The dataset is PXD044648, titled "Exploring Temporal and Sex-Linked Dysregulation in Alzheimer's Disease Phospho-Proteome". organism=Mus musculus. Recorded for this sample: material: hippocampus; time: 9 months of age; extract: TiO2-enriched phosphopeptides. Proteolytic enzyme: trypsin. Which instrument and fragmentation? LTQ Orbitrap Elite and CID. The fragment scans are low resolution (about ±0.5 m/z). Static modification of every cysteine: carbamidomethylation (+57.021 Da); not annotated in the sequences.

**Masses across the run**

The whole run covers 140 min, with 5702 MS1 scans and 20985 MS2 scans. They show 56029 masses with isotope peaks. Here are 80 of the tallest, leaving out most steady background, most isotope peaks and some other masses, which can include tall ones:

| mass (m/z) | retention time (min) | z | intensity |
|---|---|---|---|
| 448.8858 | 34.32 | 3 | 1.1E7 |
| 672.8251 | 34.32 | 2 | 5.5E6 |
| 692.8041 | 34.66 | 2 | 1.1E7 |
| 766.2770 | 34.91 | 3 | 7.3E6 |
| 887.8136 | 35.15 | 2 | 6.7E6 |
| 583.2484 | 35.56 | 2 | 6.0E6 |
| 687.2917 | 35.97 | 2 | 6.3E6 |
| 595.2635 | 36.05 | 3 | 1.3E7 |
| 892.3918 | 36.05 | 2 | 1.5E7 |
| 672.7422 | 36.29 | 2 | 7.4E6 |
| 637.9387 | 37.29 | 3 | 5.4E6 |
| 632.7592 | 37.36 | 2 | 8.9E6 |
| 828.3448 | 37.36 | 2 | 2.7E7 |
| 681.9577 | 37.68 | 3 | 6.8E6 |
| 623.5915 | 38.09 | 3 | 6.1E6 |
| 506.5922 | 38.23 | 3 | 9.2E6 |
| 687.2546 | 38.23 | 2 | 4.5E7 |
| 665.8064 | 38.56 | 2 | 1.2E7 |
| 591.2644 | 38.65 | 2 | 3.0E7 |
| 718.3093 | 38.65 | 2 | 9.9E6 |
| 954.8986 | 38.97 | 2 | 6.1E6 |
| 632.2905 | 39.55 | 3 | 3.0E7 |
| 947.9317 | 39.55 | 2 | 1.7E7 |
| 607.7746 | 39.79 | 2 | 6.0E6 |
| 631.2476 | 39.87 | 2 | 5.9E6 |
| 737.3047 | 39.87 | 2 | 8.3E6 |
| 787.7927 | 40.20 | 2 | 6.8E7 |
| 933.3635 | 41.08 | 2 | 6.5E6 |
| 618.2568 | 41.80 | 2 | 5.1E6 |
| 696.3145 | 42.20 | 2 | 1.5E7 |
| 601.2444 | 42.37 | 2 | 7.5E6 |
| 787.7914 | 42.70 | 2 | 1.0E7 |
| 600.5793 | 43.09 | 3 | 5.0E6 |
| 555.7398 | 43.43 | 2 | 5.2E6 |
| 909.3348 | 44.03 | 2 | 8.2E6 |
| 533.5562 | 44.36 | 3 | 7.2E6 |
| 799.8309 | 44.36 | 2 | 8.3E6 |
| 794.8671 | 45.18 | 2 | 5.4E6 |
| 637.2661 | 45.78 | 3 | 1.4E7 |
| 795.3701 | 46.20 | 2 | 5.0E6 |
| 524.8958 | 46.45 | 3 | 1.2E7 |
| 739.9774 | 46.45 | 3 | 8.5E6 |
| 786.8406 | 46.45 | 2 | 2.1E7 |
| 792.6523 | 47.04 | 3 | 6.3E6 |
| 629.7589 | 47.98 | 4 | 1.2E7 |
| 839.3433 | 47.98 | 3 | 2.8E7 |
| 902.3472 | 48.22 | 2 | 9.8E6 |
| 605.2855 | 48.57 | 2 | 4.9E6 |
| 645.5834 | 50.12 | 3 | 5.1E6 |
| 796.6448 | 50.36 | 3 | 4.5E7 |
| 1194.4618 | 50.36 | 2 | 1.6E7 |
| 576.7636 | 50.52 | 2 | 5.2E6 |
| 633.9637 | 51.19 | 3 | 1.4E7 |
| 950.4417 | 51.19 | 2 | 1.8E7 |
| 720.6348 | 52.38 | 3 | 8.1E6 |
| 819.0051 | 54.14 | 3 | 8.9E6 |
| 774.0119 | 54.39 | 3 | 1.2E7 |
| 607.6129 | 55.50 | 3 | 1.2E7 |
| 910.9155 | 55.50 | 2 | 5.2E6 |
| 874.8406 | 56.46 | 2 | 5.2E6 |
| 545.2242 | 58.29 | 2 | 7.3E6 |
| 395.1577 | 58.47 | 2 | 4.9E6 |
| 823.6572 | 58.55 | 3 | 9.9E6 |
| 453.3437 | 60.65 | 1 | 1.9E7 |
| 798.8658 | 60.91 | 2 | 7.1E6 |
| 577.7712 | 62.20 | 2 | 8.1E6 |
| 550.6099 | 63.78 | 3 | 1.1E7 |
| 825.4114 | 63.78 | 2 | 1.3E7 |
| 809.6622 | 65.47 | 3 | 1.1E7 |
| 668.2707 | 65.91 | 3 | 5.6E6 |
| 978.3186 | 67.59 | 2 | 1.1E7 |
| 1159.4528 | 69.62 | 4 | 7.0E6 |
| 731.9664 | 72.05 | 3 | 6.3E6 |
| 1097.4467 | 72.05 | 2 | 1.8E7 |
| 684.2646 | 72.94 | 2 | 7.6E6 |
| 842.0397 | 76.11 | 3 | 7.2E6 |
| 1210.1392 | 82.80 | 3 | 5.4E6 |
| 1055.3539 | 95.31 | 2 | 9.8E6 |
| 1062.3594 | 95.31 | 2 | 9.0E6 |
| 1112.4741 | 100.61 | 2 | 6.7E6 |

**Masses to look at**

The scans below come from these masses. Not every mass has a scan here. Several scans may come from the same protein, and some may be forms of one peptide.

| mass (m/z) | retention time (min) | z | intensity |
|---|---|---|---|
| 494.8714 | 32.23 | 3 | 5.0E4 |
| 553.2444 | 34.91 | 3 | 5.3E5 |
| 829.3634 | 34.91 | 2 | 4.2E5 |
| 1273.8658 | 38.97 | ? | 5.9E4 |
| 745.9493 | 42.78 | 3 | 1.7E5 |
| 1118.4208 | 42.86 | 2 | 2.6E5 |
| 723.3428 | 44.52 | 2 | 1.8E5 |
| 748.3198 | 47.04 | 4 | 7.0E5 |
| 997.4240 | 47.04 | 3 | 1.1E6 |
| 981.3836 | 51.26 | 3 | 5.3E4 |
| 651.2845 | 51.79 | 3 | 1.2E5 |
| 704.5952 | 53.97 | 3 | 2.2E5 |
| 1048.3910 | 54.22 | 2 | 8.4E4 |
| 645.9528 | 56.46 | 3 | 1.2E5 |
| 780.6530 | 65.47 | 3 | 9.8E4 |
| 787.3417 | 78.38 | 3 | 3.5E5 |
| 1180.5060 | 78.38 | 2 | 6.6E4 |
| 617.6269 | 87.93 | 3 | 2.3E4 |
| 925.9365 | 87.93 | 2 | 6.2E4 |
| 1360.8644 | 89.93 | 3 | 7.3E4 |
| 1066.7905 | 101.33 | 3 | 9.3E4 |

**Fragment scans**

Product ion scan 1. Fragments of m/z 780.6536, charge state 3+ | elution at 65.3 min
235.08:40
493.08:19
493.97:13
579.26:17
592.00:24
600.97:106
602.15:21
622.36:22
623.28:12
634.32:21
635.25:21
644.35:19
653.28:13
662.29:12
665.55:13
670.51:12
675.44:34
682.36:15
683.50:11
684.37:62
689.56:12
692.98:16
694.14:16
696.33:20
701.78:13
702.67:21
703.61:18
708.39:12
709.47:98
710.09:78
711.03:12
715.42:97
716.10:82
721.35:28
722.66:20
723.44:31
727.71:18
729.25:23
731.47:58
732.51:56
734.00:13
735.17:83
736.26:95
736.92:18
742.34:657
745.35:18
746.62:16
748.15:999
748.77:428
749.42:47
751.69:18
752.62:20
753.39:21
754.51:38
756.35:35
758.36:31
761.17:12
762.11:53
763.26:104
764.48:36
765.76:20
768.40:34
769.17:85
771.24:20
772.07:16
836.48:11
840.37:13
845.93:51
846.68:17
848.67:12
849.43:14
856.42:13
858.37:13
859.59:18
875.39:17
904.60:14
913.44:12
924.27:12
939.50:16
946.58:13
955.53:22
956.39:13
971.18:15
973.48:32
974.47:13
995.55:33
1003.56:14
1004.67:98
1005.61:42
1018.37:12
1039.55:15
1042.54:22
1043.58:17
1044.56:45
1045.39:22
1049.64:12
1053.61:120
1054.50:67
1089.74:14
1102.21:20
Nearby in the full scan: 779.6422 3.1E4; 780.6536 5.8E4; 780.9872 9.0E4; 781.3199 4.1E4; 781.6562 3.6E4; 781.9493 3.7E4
Proposed peptides: {"HPS[Phospho]IETLDS[Phospho]PTGSHVEWCK": 0.80, "HPS[Phospho]IETLDSPTGS[Phospho]HVEWCK": 0.10}
The fragments leave the site open.
From: Phosphatidylinositol-3-phosphate phosphatase MTMR1 (Mtmr1, Q9Z2C4)
Explained peaks, assuming the first:
ion	m/z
precursor-H3PO4³⁺	748.15
y17²⁺	1053.61
y10²⁺	600.97
y17-H3PO4²⁺	1004.67
y18³⁺	735.17
y11²⁺	684.37
y13-H3PO4²⁺	749.42
b2	235.08
b8	973.48
y5	721.35
y4	622.36
b9-H3PO4	1042.54
y11-H3PO4²⁺	635.25
b9-H3PO4 isotope	1043.58
b8 isotope	974.47

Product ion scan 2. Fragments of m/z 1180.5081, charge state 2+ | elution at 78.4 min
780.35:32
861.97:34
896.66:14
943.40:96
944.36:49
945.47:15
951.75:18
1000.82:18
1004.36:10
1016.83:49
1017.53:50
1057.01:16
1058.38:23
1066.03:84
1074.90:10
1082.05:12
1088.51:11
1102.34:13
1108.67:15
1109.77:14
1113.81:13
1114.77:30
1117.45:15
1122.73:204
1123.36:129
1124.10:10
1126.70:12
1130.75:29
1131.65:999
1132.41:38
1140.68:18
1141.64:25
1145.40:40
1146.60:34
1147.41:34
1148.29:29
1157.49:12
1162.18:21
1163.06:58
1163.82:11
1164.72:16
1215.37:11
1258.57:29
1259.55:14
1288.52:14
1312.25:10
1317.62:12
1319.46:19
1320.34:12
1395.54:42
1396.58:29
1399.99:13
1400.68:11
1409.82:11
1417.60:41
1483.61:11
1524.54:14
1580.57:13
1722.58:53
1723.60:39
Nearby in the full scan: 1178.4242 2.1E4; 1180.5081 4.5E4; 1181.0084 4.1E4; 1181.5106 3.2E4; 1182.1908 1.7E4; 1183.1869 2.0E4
Proposed peptides: {"NDLQS[Phospho]PTEHISDYGFGGVMGR": 0.99}
From: SLIT-ROBO Rho GTPase-activating protein 3 (Srgap3, Q812A2)
Explained peaks:
ion	m/z
precursor-H3PO4²⁺	1131.65
y20²⁺	1123.36
y9	943.40
y19²⁺	1066.03
y16	1722.58
y9 isotope	944.36
y13	1395.54
b12	1417.60
y11	1145.40
y16 isotope	1723.60
y11 isotope	1146.60
y16²⁺	861.97
y8	780.35
y12	1258.57
y13 isotope	1396.58
y10	1058.38
b12-H3PO4	1319.46
b10-H3PO4	1117.45
y12 isotope	1259.55
b12-H3PO4 isotope	1320.34
b9-H3PO4	1004.36

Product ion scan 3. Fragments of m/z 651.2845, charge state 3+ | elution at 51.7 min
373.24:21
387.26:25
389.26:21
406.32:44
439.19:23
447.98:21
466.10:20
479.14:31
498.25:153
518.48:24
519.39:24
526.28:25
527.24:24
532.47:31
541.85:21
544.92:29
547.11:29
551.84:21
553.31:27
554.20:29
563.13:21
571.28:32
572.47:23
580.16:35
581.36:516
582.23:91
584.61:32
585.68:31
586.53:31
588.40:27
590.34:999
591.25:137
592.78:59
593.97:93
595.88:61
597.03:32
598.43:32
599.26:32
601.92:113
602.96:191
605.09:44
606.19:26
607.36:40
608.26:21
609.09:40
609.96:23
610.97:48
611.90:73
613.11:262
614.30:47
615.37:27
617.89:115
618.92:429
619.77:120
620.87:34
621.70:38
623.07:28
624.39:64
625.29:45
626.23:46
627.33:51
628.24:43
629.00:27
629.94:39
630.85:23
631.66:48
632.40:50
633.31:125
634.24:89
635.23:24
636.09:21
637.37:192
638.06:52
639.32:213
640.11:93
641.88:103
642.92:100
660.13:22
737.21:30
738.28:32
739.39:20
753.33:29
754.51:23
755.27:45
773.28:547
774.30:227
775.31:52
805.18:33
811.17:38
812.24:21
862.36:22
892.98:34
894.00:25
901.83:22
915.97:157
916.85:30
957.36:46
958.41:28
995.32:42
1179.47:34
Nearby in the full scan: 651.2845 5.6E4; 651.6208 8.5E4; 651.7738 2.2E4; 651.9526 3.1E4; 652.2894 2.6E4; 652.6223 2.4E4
Proposed peptides: {"M[Oxidation]GPSSSPIPSPSPS[Phospho]PTDSK": 0.40, "M[Oxidation]GPSSSPIPSPSPSPTDS[Phospho]K": 0.25, "M[Oxidation]GPSSSPIPSPSPSPT[Phospho]DSK": 0.15, "M[Oxidation]GPSSSPIPSPS[Phospho]PSPTDSK": 0.05}
The fragments leave the site open.
From: Protein kinase C gamma type (Prkcg, P63318)
Explained peaks, assuming the first:
ion	m/z
y11²⁺	590.34
b8	773.28
y11-H2O²⁺	581.36
precursor-H3PO4³⁺	618.92
b8 isotope	774.30
y9²⁺	498.25
b10	957.36
y9	995.32
y11	1179.47
b10 isotope	958.41
b6	563.13
b4	389.26

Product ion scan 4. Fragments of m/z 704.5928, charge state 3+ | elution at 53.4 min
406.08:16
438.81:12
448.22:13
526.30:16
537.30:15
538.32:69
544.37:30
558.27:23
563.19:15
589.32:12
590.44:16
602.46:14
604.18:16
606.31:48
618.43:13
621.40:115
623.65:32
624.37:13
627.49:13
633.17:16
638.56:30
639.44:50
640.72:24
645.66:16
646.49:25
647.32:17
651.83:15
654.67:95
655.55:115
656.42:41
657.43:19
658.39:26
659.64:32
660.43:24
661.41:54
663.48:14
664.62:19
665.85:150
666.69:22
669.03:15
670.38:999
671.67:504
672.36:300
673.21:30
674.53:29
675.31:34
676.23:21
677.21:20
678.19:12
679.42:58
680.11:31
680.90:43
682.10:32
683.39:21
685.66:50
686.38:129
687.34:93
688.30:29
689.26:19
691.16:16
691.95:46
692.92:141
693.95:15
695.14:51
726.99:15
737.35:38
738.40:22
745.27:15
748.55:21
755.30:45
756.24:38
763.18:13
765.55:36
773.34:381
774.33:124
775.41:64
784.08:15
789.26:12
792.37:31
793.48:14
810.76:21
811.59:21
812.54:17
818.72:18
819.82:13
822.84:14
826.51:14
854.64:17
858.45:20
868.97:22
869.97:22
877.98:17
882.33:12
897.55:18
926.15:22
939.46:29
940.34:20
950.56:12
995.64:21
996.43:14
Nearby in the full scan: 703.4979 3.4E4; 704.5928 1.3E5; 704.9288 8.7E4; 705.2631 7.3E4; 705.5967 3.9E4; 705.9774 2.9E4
Proposed peptides: {"M[Oxidation]GPSSSPIPS[Phospho]PS[Phospho]PS[Phospho]PTDSK": 0.30, "M[Oxidation]GPSSSPIPS[Phospho]PS[Phospho]PSPTDS[Phospho]K": 0.10, "M[Oxidation]GPSSSPIPS[Phospho]PS[Phospho]PSPT[Phospho]DSK": 0.05}
The fragments leave the site open.
From: Protein kinase C gamma type (Prkcg, P63318), if the peptide is right
Explained peaks, assuming the first:
ion	m/z
y11²⁺	670.38
precursor-H3PO4³⁺	671.67
b8	773.34
b8 isotope	774.33
y11-H3PO4²⁺ or y10²⁺	621.40
b10-H3PO4	939.46
b10-H3PO4 isotope	940.34

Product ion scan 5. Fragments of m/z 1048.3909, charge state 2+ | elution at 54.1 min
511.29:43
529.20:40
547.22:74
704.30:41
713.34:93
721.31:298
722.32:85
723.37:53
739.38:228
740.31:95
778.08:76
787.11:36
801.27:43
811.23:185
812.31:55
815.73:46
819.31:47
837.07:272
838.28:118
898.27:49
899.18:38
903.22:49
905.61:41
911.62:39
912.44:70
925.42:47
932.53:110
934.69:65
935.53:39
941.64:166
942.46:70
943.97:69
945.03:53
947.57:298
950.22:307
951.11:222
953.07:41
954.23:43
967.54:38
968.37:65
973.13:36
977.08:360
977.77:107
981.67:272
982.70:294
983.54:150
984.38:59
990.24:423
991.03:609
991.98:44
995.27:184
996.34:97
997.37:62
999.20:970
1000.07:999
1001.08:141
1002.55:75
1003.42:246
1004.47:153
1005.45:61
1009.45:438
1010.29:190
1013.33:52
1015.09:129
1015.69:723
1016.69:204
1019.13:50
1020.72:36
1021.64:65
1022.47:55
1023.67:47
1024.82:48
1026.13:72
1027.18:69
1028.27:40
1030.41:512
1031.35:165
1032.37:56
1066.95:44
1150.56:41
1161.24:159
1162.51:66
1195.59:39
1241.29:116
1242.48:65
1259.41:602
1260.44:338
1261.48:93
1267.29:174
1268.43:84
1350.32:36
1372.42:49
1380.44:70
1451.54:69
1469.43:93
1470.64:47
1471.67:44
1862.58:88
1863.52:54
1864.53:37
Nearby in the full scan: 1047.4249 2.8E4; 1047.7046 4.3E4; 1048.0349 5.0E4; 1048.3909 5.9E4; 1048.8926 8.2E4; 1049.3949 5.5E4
Proposed peptides: {"MGPSSS[Phospho]PIPS[Phospho]PSPS[Phospho]PTDSK": 0.25, "MGPSS[Phospho]SPIPS[Phospho]PSPS[Phospho]PTDSK": 0.20, "MGPS[Phospho]SSPIPS[Phospho]PSPS[Phospho]PTDSK": 0.20, "MGPSSS[Phospho]PIPSPS[Phospho]PS[Phospho]PTDSK": 0.10}
The fragments leave the site open.
From: Protein kinase C gamma type (Prkcg, P63318), if the peptide is right
Explained peaks, assuming the first:
ion	m/z
precursor-H3PO4²⁺	999.20
y11	1259.41
y11 isotope	1260.44
y18²⁺	982.70
b8	837.07
b10-H3PO4	1003.42
b8-H3PO4	739.38
y7	811.23
y9	995.27
b12-H2O	1267.29
y11-H3PO4	1161.24
b10-H3PO4 isotope	1004.47
y11-H2O	1241.29
y9 isotope	996.34
b8-H3PO4 isotope	740.31
y7-H3PO4	713.34
y13	1469.43
b17	1862.58
b12-H2O isotope	1268.43
y5	547.22
y10	1162.51
y7 isotope	812.31
b17 isotope	1863.52
y12	1372.42
y8	898.27
b8-H2O	819.31
y17²⁺	954.23

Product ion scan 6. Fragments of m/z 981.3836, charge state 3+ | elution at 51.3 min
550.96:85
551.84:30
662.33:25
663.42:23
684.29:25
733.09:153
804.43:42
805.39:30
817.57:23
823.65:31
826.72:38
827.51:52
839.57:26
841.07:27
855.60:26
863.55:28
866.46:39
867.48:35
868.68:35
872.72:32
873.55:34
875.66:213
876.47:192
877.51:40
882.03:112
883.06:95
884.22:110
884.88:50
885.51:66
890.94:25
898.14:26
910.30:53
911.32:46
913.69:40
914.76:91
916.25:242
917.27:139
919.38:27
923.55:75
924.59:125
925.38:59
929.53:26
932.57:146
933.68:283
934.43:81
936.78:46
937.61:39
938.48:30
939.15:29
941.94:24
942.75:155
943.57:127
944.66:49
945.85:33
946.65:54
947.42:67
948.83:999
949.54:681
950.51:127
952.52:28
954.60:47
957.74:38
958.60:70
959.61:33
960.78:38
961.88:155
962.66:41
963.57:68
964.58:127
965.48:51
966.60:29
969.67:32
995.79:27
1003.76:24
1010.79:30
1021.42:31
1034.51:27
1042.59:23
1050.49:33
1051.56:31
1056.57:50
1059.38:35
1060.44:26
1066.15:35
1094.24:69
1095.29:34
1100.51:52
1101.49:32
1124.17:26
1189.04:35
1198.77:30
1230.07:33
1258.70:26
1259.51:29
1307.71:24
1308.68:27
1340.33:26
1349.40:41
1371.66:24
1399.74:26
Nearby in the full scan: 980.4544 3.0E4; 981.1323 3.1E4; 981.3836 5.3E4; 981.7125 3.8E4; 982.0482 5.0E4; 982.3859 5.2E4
Proposed peptides: {"AEGAGT[Phospho]EEEGT[Phospho]PKES[Phospho]EPQAAADATEVK": 0.90}
From: Brain acid soluble protein 1 (Basp1, Q91XV3)
Explained peaks:
ion	m/z
precursor-H3PO4³⁺	948.83
y9 or y16²⁺	875.66
y25³⁺	914.76
y11²⁺	550.96
y11	1100.51
b20-H3PO4²⁺	1056.57
y8	804.43
y11 isotope	1101.49
y6	662.33

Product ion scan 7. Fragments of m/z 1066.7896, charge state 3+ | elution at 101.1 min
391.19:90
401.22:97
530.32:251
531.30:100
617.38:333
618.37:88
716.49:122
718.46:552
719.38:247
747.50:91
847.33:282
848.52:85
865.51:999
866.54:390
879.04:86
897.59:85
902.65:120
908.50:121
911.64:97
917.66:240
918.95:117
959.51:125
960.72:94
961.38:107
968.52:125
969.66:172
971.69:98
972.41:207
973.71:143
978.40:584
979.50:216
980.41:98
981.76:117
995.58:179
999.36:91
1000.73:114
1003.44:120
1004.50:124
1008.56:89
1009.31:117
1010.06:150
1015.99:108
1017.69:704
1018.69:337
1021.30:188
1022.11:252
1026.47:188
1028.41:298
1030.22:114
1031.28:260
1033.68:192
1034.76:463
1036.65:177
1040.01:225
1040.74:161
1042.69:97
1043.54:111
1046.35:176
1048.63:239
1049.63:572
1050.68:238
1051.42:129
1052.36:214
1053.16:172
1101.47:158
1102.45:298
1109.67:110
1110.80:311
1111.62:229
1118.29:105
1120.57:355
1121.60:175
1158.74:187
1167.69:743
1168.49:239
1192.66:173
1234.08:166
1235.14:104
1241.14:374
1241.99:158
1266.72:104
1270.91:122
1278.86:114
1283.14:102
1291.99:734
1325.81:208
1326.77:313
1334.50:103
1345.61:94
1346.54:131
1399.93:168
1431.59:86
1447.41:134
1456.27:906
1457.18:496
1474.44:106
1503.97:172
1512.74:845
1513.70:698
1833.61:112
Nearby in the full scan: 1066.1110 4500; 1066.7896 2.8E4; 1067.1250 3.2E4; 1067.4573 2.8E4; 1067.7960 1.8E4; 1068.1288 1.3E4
Proposed peptides: {"VYQTS[Phospho]PTDEDEEDDESSAAALFTSELLR": 0.80, "VYQT[Phospho]SPTDEDEEDDESSAAALFTSELLR": 0.10, "VYQTSPT[Phospho]DEDEEDDESSAAALFTSELLR": 0.05}
The fragments leave the site open.
From: Traf2 and NCK-interacting protein kinase (Tnik, P83510)
Explained peaks, assuming the first:
ion	m/z
y7	865.51
b26²⁺	1456.27
b27²⁺	1512.74
b21²⁺	1167.69
b23²⁺	1291.99
y8	978.40
y9	1049.63
y6	718.46
y7 isotope	866.54
b22²⁺	1241.14
y10	1120.57
y5	617.38
b20²⁺	1110.80
y4	530.32
y6 isotope	719.38
y9 isotope	1050.68
b18²⁺	1040.01
y8 isotope	979.50
b8	972.41
b19-H3PO4²⁺	1026.47
b17-H2O²⁺	995.58
y10 isotope	1121.60
b9	1101.47
b17²⁺	1004.50
y23²⁺	1270.91
b15-H2O²⁺	908.50
b9-H3PO4	1003.44
y12	1278.86
b15	1833.61
y4 isotope	531.30
y3	401.22
b3	391.19
y5 isotope	618.37

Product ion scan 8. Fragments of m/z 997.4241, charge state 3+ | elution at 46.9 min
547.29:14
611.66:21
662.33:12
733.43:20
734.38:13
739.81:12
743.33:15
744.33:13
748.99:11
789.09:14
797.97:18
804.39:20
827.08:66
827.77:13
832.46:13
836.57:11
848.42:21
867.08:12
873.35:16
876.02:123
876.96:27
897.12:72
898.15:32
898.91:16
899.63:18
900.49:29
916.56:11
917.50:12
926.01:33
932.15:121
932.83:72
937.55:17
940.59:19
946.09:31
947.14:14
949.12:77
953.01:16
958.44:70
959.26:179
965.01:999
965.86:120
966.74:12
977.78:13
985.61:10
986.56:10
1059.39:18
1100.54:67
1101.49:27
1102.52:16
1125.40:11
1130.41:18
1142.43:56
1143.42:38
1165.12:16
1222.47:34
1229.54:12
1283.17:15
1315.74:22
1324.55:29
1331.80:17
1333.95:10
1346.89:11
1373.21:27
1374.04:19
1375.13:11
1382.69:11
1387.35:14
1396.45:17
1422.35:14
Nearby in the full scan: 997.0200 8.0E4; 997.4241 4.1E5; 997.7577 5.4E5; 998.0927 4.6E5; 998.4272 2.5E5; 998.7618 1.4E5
Proposed peptides: {"KAEGAGTEEEGT[Phospho]PKES[Phospho]EPQAAADATEVK": 0.98}
From: Brain acid soluble protein 1 (Basp1, Q91XV3)
Explained peaks:
ion	m/z
precursor-H3PO4³⁺	965.01
y16²⁺	876.02
b17-H3PO4²⁺	897.12
y11	1100.54
y16-H3PO4²⁺	827.08
b12-H3PO4	1142.43
b12-H3PO4 isotope	1143.42
b26-H3PO4²⁺	1324.55
b26²⁺	1373.21
y11 isotope	1101.49

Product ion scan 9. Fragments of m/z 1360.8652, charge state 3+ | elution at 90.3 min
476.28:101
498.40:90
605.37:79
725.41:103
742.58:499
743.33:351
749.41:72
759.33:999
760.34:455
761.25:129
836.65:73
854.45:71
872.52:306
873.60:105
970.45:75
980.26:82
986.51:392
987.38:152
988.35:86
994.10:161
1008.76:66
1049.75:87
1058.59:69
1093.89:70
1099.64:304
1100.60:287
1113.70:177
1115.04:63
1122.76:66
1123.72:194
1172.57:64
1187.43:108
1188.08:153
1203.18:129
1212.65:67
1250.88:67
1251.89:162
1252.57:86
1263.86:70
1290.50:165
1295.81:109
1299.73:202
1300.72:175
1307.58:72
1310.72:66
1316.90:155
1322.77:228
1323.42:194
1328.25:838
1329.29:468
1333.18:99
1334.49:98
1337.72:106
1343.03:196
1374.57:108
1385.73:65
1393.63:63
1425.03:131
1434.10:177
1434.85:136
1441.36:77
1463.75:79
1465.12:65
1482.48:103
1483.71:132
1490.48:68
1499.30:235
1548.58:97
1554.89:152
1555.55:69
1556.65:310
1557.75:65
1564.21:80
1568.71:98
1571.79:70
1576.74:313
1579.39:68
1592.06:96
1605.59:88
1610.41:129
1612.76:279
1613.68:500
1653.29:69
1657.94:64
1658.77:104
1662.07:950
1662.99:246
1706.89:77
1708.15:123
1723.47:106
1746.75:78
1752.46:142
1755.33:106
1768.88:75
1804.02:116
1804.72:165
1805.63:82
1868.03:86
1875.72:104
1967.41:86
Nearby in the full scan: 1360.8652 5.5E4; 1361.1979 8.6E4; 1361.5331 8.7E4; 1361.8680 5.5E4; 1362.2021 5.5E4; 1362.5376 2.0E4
Proposed peptides: {"DETEYEYS[Phospho]GS[Phospho]EEEEEENDSGEPSSILNLPGESTLR": 0.25, "DET[Phospho]EYEYSGS[Phospho]EEEEEENDSGEPSSILNLPGESTLR": 0.15, "DET[Phospho]EYEYS[Phospho]GSEEEEEENDSGEPSSILNLPGESTLR": 0.15, "DETEYEYS[Phospho]GSEEEEEENDS[Phospho]GEPSSILNLPGESTLR": 0.10}
The fragments leave the site open.
From: Traf2 and NCK-interacting protein kinase (Tnik, P83510), if the peptide is right
Explained peaks, assuming the first:
ion	m/z
y7	759.33
b28²⁺	1662.07
precursor-H3PO4³⁺	1328.25
y14²⁺	742.58
y7 isotope	760.34
y9	986.51
y8	872.52
y10	1099.64
y15 or b28-H3PO4²⁺	1612.76
b26-H3PO4²⁺	1499.30
y12	1299.73
y21-H2O²⁺ or b18-H3PO4²⁺	1113.70
y12 isotope	1300.72
b21-H2O²⁺	1290.50
y23²⁺	1251.89
y9 isotope	987.38
b24²⁺	1434.85
y14 or y27-H2O²⁺	1483.71
b13-H3PO4	1610.41
y31²⁺	1804.02
y22²⁺	1187.43
y8 isotope	873.60
b25-H2O²⁺	1482.48
y4	476.28
y5	605.37
b6-H2O	749.41
y8-H2O	854.45
b12	1579.39
y11	1212.65
b21-H3PO4²⁺	1250.88
y21²⁺	1122.76
y29²⁺	1657.94

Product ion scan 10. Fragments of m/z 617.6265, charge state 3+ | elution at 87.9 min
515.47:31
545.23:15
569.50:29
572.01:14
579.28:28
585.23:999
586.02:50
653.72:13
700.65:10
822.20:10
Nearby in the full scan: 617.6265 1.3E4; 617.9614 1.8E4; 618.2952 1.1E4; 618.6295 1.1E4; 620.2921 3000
Proposed peptides: {"[Acetyl]-S[Phospho]ELEQLRQEAEQLR": 0.90}
From: Guanine nucleotide-binding protein G(I)/G(S)/G(T) subunit beta-2 (Gnb2, P62880) (or a close relative)
Explained peaks:
ion	m/z
precursor-H3PO4³⁺	585.23
y8²⁺	515.47
b9-H3PO4²⁺	569.50

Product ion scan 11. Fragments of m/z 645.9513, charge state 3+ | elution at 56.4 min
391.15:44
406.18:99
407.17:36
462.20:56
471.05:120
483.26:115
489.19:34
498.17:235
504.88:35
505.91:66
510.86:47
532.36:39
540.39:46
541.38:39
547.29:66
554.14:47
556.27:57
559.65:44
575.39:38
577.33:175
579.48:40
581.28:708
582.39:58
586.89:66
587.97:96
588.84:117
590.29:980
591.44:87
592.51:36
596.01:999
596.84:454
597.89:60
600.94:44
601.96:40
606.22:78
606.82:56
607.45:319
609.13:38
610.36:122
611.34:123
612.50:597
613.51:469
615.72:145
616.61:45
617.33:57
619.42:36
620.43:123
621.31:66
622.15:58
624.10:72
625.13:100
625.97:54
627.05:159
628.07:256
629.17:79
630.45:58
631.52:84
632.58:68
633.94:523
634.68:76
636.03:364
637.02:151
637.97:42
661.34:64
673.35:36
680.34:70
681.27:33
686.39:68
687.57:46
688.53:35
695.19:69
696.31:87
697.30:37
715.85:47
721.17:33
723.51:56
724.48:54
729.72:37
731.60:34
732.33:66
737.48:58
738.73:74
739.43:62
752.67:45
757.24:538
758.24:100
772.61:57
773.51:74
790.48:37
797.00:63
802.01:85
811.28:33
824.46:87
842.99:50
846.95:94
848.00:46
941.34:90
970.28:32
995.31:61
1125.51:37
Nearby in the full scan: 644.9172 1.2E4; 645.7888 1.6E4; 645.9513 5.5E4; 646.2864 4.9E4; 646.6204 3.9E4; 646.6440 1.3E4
Proposed peptides: {"MGPSSSPIPSPSPS[Phospho]PTDSK": 0.40, "MGPSSSPIPSPSPSPTDS[Phospho]K": 0.35, "MGPSSSPIPSPSPSPT[Phospho]DSK": 0.10}
The fragments leave the site open.
From: Protein kinase C gamma type (Prkcg, P63318)
Explained peaks, assuming the first:
ion	m/z
y11²⁺	590.29
b8	757.24
y9²⁺	498.17
b10²⁺	471.05
b8 isotope	758.24
y7²⁺	406.18
b10	941.34
y6-H2O	696.31
y9	995.31
b12	1125.51
y7	811.28

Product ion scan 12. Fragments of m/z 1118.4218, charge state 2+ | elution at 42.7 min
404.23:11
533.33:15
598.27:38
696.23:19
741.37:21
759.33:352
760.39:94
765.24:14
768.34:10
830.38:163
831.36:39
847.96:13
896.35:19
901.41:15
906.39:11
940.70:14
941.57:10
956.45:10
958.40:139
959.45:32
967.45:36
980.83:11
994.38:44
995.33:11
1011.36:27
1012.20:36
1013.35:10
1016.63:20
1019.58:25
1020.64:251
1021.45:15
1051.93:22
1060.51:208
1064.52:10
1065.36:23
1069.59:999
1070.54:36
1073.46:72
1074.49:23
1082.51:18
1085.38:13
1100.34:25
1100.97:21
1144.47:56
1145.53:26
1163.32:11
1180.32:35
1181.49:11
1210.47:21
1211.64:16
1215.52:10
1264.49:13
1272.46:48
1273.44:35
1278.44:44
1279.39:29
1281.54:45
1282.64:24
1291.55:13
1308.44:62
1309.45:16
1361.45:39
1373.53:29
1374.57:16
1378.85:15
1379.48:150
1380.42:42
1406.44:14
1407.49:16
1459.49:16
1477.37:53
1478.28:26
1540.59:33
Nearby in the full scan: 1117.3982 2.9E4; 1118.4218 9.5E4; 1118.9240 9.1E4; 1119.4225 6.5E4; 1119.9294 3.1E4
Proposed peptides: {"AGEAS[Phospho]AES[Phospho]TGAADGAAPEEGEAK": 0.95, "AGEAS[Phospho]AEST[Phospho]GAADGAAPEEGEAK": 0.05}
The fragments leave the site open.
From: Brain acid soluble protein 1 (Basp1, Q91XV3)
Explained peaks, assuming the first:
ion	m/z
precursor-H3PO4²⁺	1069.59
y7	759.33
y8	830.38
b16-H3PO4	1379.48
y10	958.40
y7 isotope	760.39
y11	1073.46
b15-H3PO4	1308.44
y12	1144.47
b16	1477.37
y14	1272.46
b11-H3PO4	994.38
b13	1278.44
b16-H3PO4 isotope	1380.42
y8 isotope	831.36
b7-H3PO4	598.27
b13-H3PO4	1180.32
y14 isotope	1273.44
y16	1540.59
y10 isotope	959.45
b13 isotope	1279.39
y15	1373.53
b16 isotope	1478.28
y12 isotope	1145.53
b12-H3PO4	1065.36
y11 isotope	1074.49
y7-H2O	741.37
b15-H3PO4 isotope	1309.45
y15 isotope	1374.57
y9	901.41
b8-H3PO4	765.24
b15	1406.44
b12	1163.32
b11-H3PO4 isotope	995.33
b13-H3PO4 isotope	1181.49
y4	404.23

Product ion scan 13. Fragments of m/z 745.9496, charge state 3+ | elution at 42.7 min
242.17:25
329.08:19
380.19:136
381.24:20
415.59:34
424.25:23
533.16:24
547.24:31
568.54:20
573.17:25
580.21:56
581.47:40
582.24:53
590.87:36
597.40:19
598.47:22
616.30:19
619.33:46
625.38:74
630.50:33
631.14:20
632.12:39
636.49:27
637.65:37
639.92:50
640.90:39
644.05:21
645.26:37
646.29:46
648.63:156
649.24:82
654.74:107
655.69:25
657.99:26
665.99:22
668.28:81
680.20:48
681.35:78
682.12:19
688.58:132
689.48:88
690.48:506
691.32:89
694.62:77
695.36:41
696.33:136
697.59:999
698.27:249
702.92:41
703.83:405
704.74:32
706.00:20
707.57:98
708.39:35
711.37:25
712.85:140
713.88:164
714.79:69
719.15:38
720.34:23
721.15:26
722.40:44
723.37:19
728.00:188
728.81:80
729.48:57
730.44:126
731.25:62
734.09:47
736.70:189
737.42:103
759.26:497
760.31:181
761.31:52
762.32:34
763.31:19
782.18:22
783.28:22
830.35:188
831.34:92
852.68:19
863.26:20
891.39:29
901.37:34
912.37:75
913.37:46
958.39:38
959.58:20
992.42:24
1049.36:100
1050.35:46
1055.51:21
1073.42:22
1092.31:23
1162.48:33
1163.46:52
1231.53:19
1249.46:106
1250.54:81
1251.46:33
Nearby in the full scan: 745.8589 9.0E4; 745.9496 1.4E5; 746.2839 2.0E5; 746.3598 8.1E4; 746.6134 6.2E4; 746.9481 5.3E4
The same neutral mass as scan 12, at another charge and at about the same time. The peaks in common include scan 12's b12, y7, y8, y9, y10 and y11.
Proposed peptides: {"AGEAS[Phospho]AES[Phospho]TGAADGAAPEEGEAK": 0.55, "AGEAS[Phospho]AEST[Phospho]GAADGAAPEEGEAK": 0.25, "AGEASAES[Phospho]T[Phospho]GAADGAAPEEGEAK": 0.10}
The fragments leave the site open.
From: Brain acid soluble protein 1 (Basp1, Q91XV3)
Explained peaks, assuming the first:
ion	m/z
b16-H3PO4²⁺	690.48
y7	759.26
b15²⁺	703.83
y8	830.35
y7 isotope	760.31
y7²⁺	380.19
b7	696.33
b16-H2O²⁺	730.44
b15-H3PO4²⁺	654.74
y8 isotope	831.34
b14²⁺ or a7	668.28
b12	1163.46
b14-H3PO4²⁺	619.33
y10	958.39
b13-H3PO4²⁺	590.87
y9	901.37
b11	1092.31
y11	1073.42
b8	863.26
y10 isotope	959.58

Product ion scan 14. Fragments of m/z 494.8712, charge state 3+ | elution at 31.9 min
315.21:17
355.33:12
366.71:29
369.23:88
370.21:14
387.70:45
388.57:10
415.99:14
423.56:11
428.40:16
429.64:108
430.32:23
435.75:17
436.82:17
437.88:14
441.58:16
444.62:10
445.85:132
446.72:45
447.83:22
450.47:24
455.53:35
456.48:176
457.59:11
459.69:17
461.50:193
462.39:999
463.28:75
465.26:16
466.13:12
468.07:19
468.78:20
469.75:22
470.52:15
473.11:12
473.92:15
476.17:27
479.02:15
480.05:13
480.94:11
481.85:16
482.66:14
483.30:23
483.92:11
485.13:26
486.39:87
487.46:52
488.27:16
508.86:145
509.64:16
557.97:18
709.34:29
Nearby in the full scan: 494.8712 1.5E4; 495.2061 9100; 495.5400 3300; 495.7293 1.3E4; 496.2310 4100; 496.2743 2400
Proposed peptides: {"RRS[Phospho]GGDT[Phospho]HSPPR": 0.40, "RRS[Phospho]GGDTHS[Phospho]PPR": 0.35, "RRSGGDT[Phospho]HS[Phospho]PPR": 0.15}
The fragments leave the site open.
From: SLIT-ROBO Rho GTPase-activating protein 3 (Srgap3, Q812A2)
Explained peaks, assuming the first:
ion	m/z
precursor-H3PO4³⁺	462.39
y4	456.48
b9-H3PO4²⁺	508.86
y3	369.23
y6²⁺	387.70
b6	709.34
y3 isotope	370.21
y4 isotope	457.59

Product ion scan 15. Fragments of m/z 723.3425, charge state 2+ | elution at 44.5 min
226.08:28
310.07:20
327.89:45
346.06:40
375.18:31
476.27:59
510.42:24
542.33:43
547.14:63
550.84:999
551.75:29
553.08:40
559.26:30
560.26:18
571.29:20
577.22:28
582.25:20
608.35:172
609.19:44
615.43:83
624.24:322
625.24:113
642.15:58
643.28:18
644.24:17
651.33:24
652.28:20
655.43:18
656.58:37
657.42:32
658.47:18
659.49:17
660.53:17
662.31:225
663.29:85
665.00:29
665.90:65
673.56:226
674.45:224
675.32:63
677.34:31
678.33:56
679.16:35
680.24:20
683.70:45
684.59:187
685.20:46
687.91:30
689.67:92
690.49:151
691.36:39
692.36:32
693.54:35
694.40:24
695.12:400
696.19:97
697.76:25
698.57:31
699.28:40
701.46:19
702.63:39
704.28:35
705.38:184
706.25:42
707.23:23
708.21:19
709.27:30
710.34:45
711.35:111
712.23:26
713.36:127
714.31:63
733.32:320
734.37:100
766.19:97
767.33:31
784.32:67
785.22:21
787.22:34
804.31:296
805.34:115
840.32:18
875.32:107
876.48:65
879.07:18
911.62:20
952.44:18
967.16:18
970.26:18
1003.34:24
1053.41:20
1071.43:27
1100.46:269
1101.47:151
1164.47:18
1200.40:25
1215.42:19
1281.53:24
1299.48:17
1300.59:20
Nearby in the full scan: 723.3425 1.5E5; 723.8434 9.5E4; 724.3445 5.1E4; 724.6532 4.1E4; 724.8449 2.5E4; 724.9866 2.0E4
Compared with scan 6, the neutral mass is about 1496.46 Da lighter. The peaks in common include scan 6's y6, y8, y11 and y11²⁺.
Proposed peptides: {"ESEPQAAADATEVK": 0.99}
From: Brain acid soluble protein 1 (Basp1, Q91XV3)
Explained peaks:
ion	m/z
y11²⁺	550.84
b7-H2O	695.12
b6-H2O	624.24
y7	733.32
y8	804.31
y11	1100.46
y6	662.31
y11 isotope	1101.47
b7	713.36
y8 isotope	805.34
y9	875.32
y7 isotope	734.37
b8-H2O	766.19
y6 isotope	663.29
y12²⁺	615.43
b8	784.32
y9 isotope	876.48
y5	547.14
y4	476.27
b6	642.15
b3	346.06
b5-H2O	553.08
y3	375.18
b11	1071.43
b12	1200.40
b13-H2O	1281.53
b8 isotope	785.22
b11-H2O	1053.41
b6 isotope	643.28

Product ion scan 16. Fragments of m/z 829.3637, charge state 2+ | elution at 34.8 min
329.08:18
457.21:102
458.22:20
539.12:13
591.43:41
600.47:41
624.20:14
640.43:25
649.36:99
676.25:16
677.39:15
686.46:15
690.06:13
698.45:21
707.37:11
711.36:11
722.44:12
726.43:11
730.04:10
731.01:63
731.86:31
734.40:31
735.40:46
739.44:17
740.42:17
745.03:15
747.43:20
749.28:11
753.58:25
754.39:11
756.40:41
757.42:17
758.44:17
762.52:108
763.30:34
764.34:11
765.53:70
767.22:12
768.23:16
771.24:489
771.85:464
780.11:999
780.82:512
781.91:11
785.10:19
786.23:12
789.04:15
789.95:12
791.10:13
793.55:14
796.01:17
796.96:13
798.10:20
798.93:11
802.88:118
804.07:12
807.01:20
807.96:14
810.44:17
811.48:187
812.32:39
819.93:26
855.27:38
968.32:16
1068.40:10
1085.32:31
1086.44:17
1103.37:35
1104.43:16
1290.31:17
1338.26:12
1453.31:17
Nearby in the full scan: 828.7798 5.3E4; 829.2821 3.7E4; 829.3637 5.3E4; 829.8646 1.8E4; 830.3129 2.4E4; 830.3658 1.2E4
Proposed peptides: {"STGDSQNLGSSS[Phospho]PGRK": 0.90, "STGDSQNLGSS[Phospho]SPGRK": 0.05}
The fragments leave the site open.
From: Growth arrest-specific protein 7 (Gas7, Q60780)
Explained peaks, assuming the first:
ion	m/z
precursor-H3PO4²⁺	780.11
y4	457.21
y12²⁺	649.36
y14²⁺	735.40
b15²⁺	756.40
y12-H3PO4²⁺	600.47
y8	855.27
b12-H3PO4	1103.37
y12-H2O²⁺	640.43
y4 isotope	458.22
b12-H3PO4 isotope	1104.43

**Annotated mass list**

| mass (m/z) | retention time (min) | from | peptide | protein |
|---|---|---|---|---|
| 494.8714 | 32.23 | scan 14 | RRS[Phospho]GGDT[Phospho]HSPPR (site uncertain) | Srgap3 |
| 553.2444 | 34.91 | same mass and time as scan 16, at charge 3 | STGDSQNLGSSS[Phospho]PGRK (site uncertain) | Gas7 |
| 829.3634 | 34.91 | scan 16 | STGDSQNLGSSS[Phospho]PGRK (site uncertain) | Gas7 |
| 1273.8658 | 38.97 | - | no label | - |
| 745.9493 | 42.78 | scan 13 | AGEAS[Phospho]AES[Phospho]TGAADGAAPEEGEAK (site uncertain) | Basp1 |
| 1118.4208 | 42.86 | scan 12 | AGEAS[Phospho]AES[Phospho]TGAADGAAPEEGEAK (site uncertain) | Basp1 |
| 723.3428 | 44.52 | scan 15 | ESEPQAAADATEVK | Basp1 |
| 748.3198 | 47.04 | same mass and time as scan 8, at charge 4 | KAEGAGTEEEGT[Phospho]PKES[Phospho]EPQAAADATEVK | Basp1 |
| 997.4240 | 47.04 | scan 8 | KAEGAGTEEEGT[Phospho]PKES[Phospho]EPQAAADATEVK | Basp1 |
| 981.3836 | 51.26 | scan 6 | AEGAGT[Phospho]EEEGT[Phospho]PKES[Phospho]EPQAAADATEVK | Basp1 |
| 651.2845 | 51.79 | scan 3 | M[Oxidation]GPSSSPIPSPSPS[Phospho]PTDSK (site uncertain) | Prkcg |
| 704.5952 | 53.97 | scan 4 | M[Oxidation]GPSSSPIPS[Phospho]PS[Phospho]PS[Phospho]PTDSK (only a guess) | Prkcg, if the peptide is right |
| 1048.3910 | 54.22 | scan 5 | MGPSSS[Phospho]PIPS[Phospho]PSPS[Phospho]PTDSK (only a guess) | Prkcg, if the peptide is right |
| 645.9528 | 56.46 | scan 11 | MGPSSSPIPSPSPS[Phospho]PTDSK (site uncertain) | Prkcg |
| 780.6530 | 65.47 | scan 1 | HPS[Phospho]IETLDS[Phospho]PTGSHVEWCK (site uncertain) | Mtmr1 |
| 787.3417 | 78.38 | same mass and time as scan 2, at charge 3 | NDLQS[Phospho]PTEHISDYGFGGVMGR | Srgap3 |
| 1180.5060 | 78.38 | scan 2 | NDLQS[Phospho]PTEHISDYGFGGVMGR | Srgap3 |
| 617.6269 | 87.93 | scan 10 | [Acetyl]-S[Phospho]ELEQLRQEAEQLR | Gnb2 (or a close relative) |
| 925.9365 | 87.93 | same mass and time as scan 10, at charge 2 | [Acetyl]-S[Phospho]ELEQLRQEAEQLR | Gnb2 (or a close relative) |
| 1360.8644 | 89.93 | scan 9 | DETEYEYS[Phospho]GS[Phospho]EEEEEENDSGEPSSILNLPGESTLR (only a guess) | Tnik, if the peptide is right |
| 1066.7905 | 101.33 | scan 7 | VYQTS[Phospho]PTDEDEEDDESSAAALFTSELLR (site uncertain) | Tnik |

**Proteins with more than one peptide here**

- Scans 2 and 14: 2 peptides of SLIT-ROBO Rho GTPase-activating protein 3 (Srgap3, Q812A2). These scans cover residues 833-853 and 866-877 of its 1099 residues.
- Scans 6, 8, 12, 13 and 15: 4 peptides of Brain acid soluble protein 1 (Basp1, Q91XV3). These scans cover residues 25-52 and 124-146 of its 226 residues.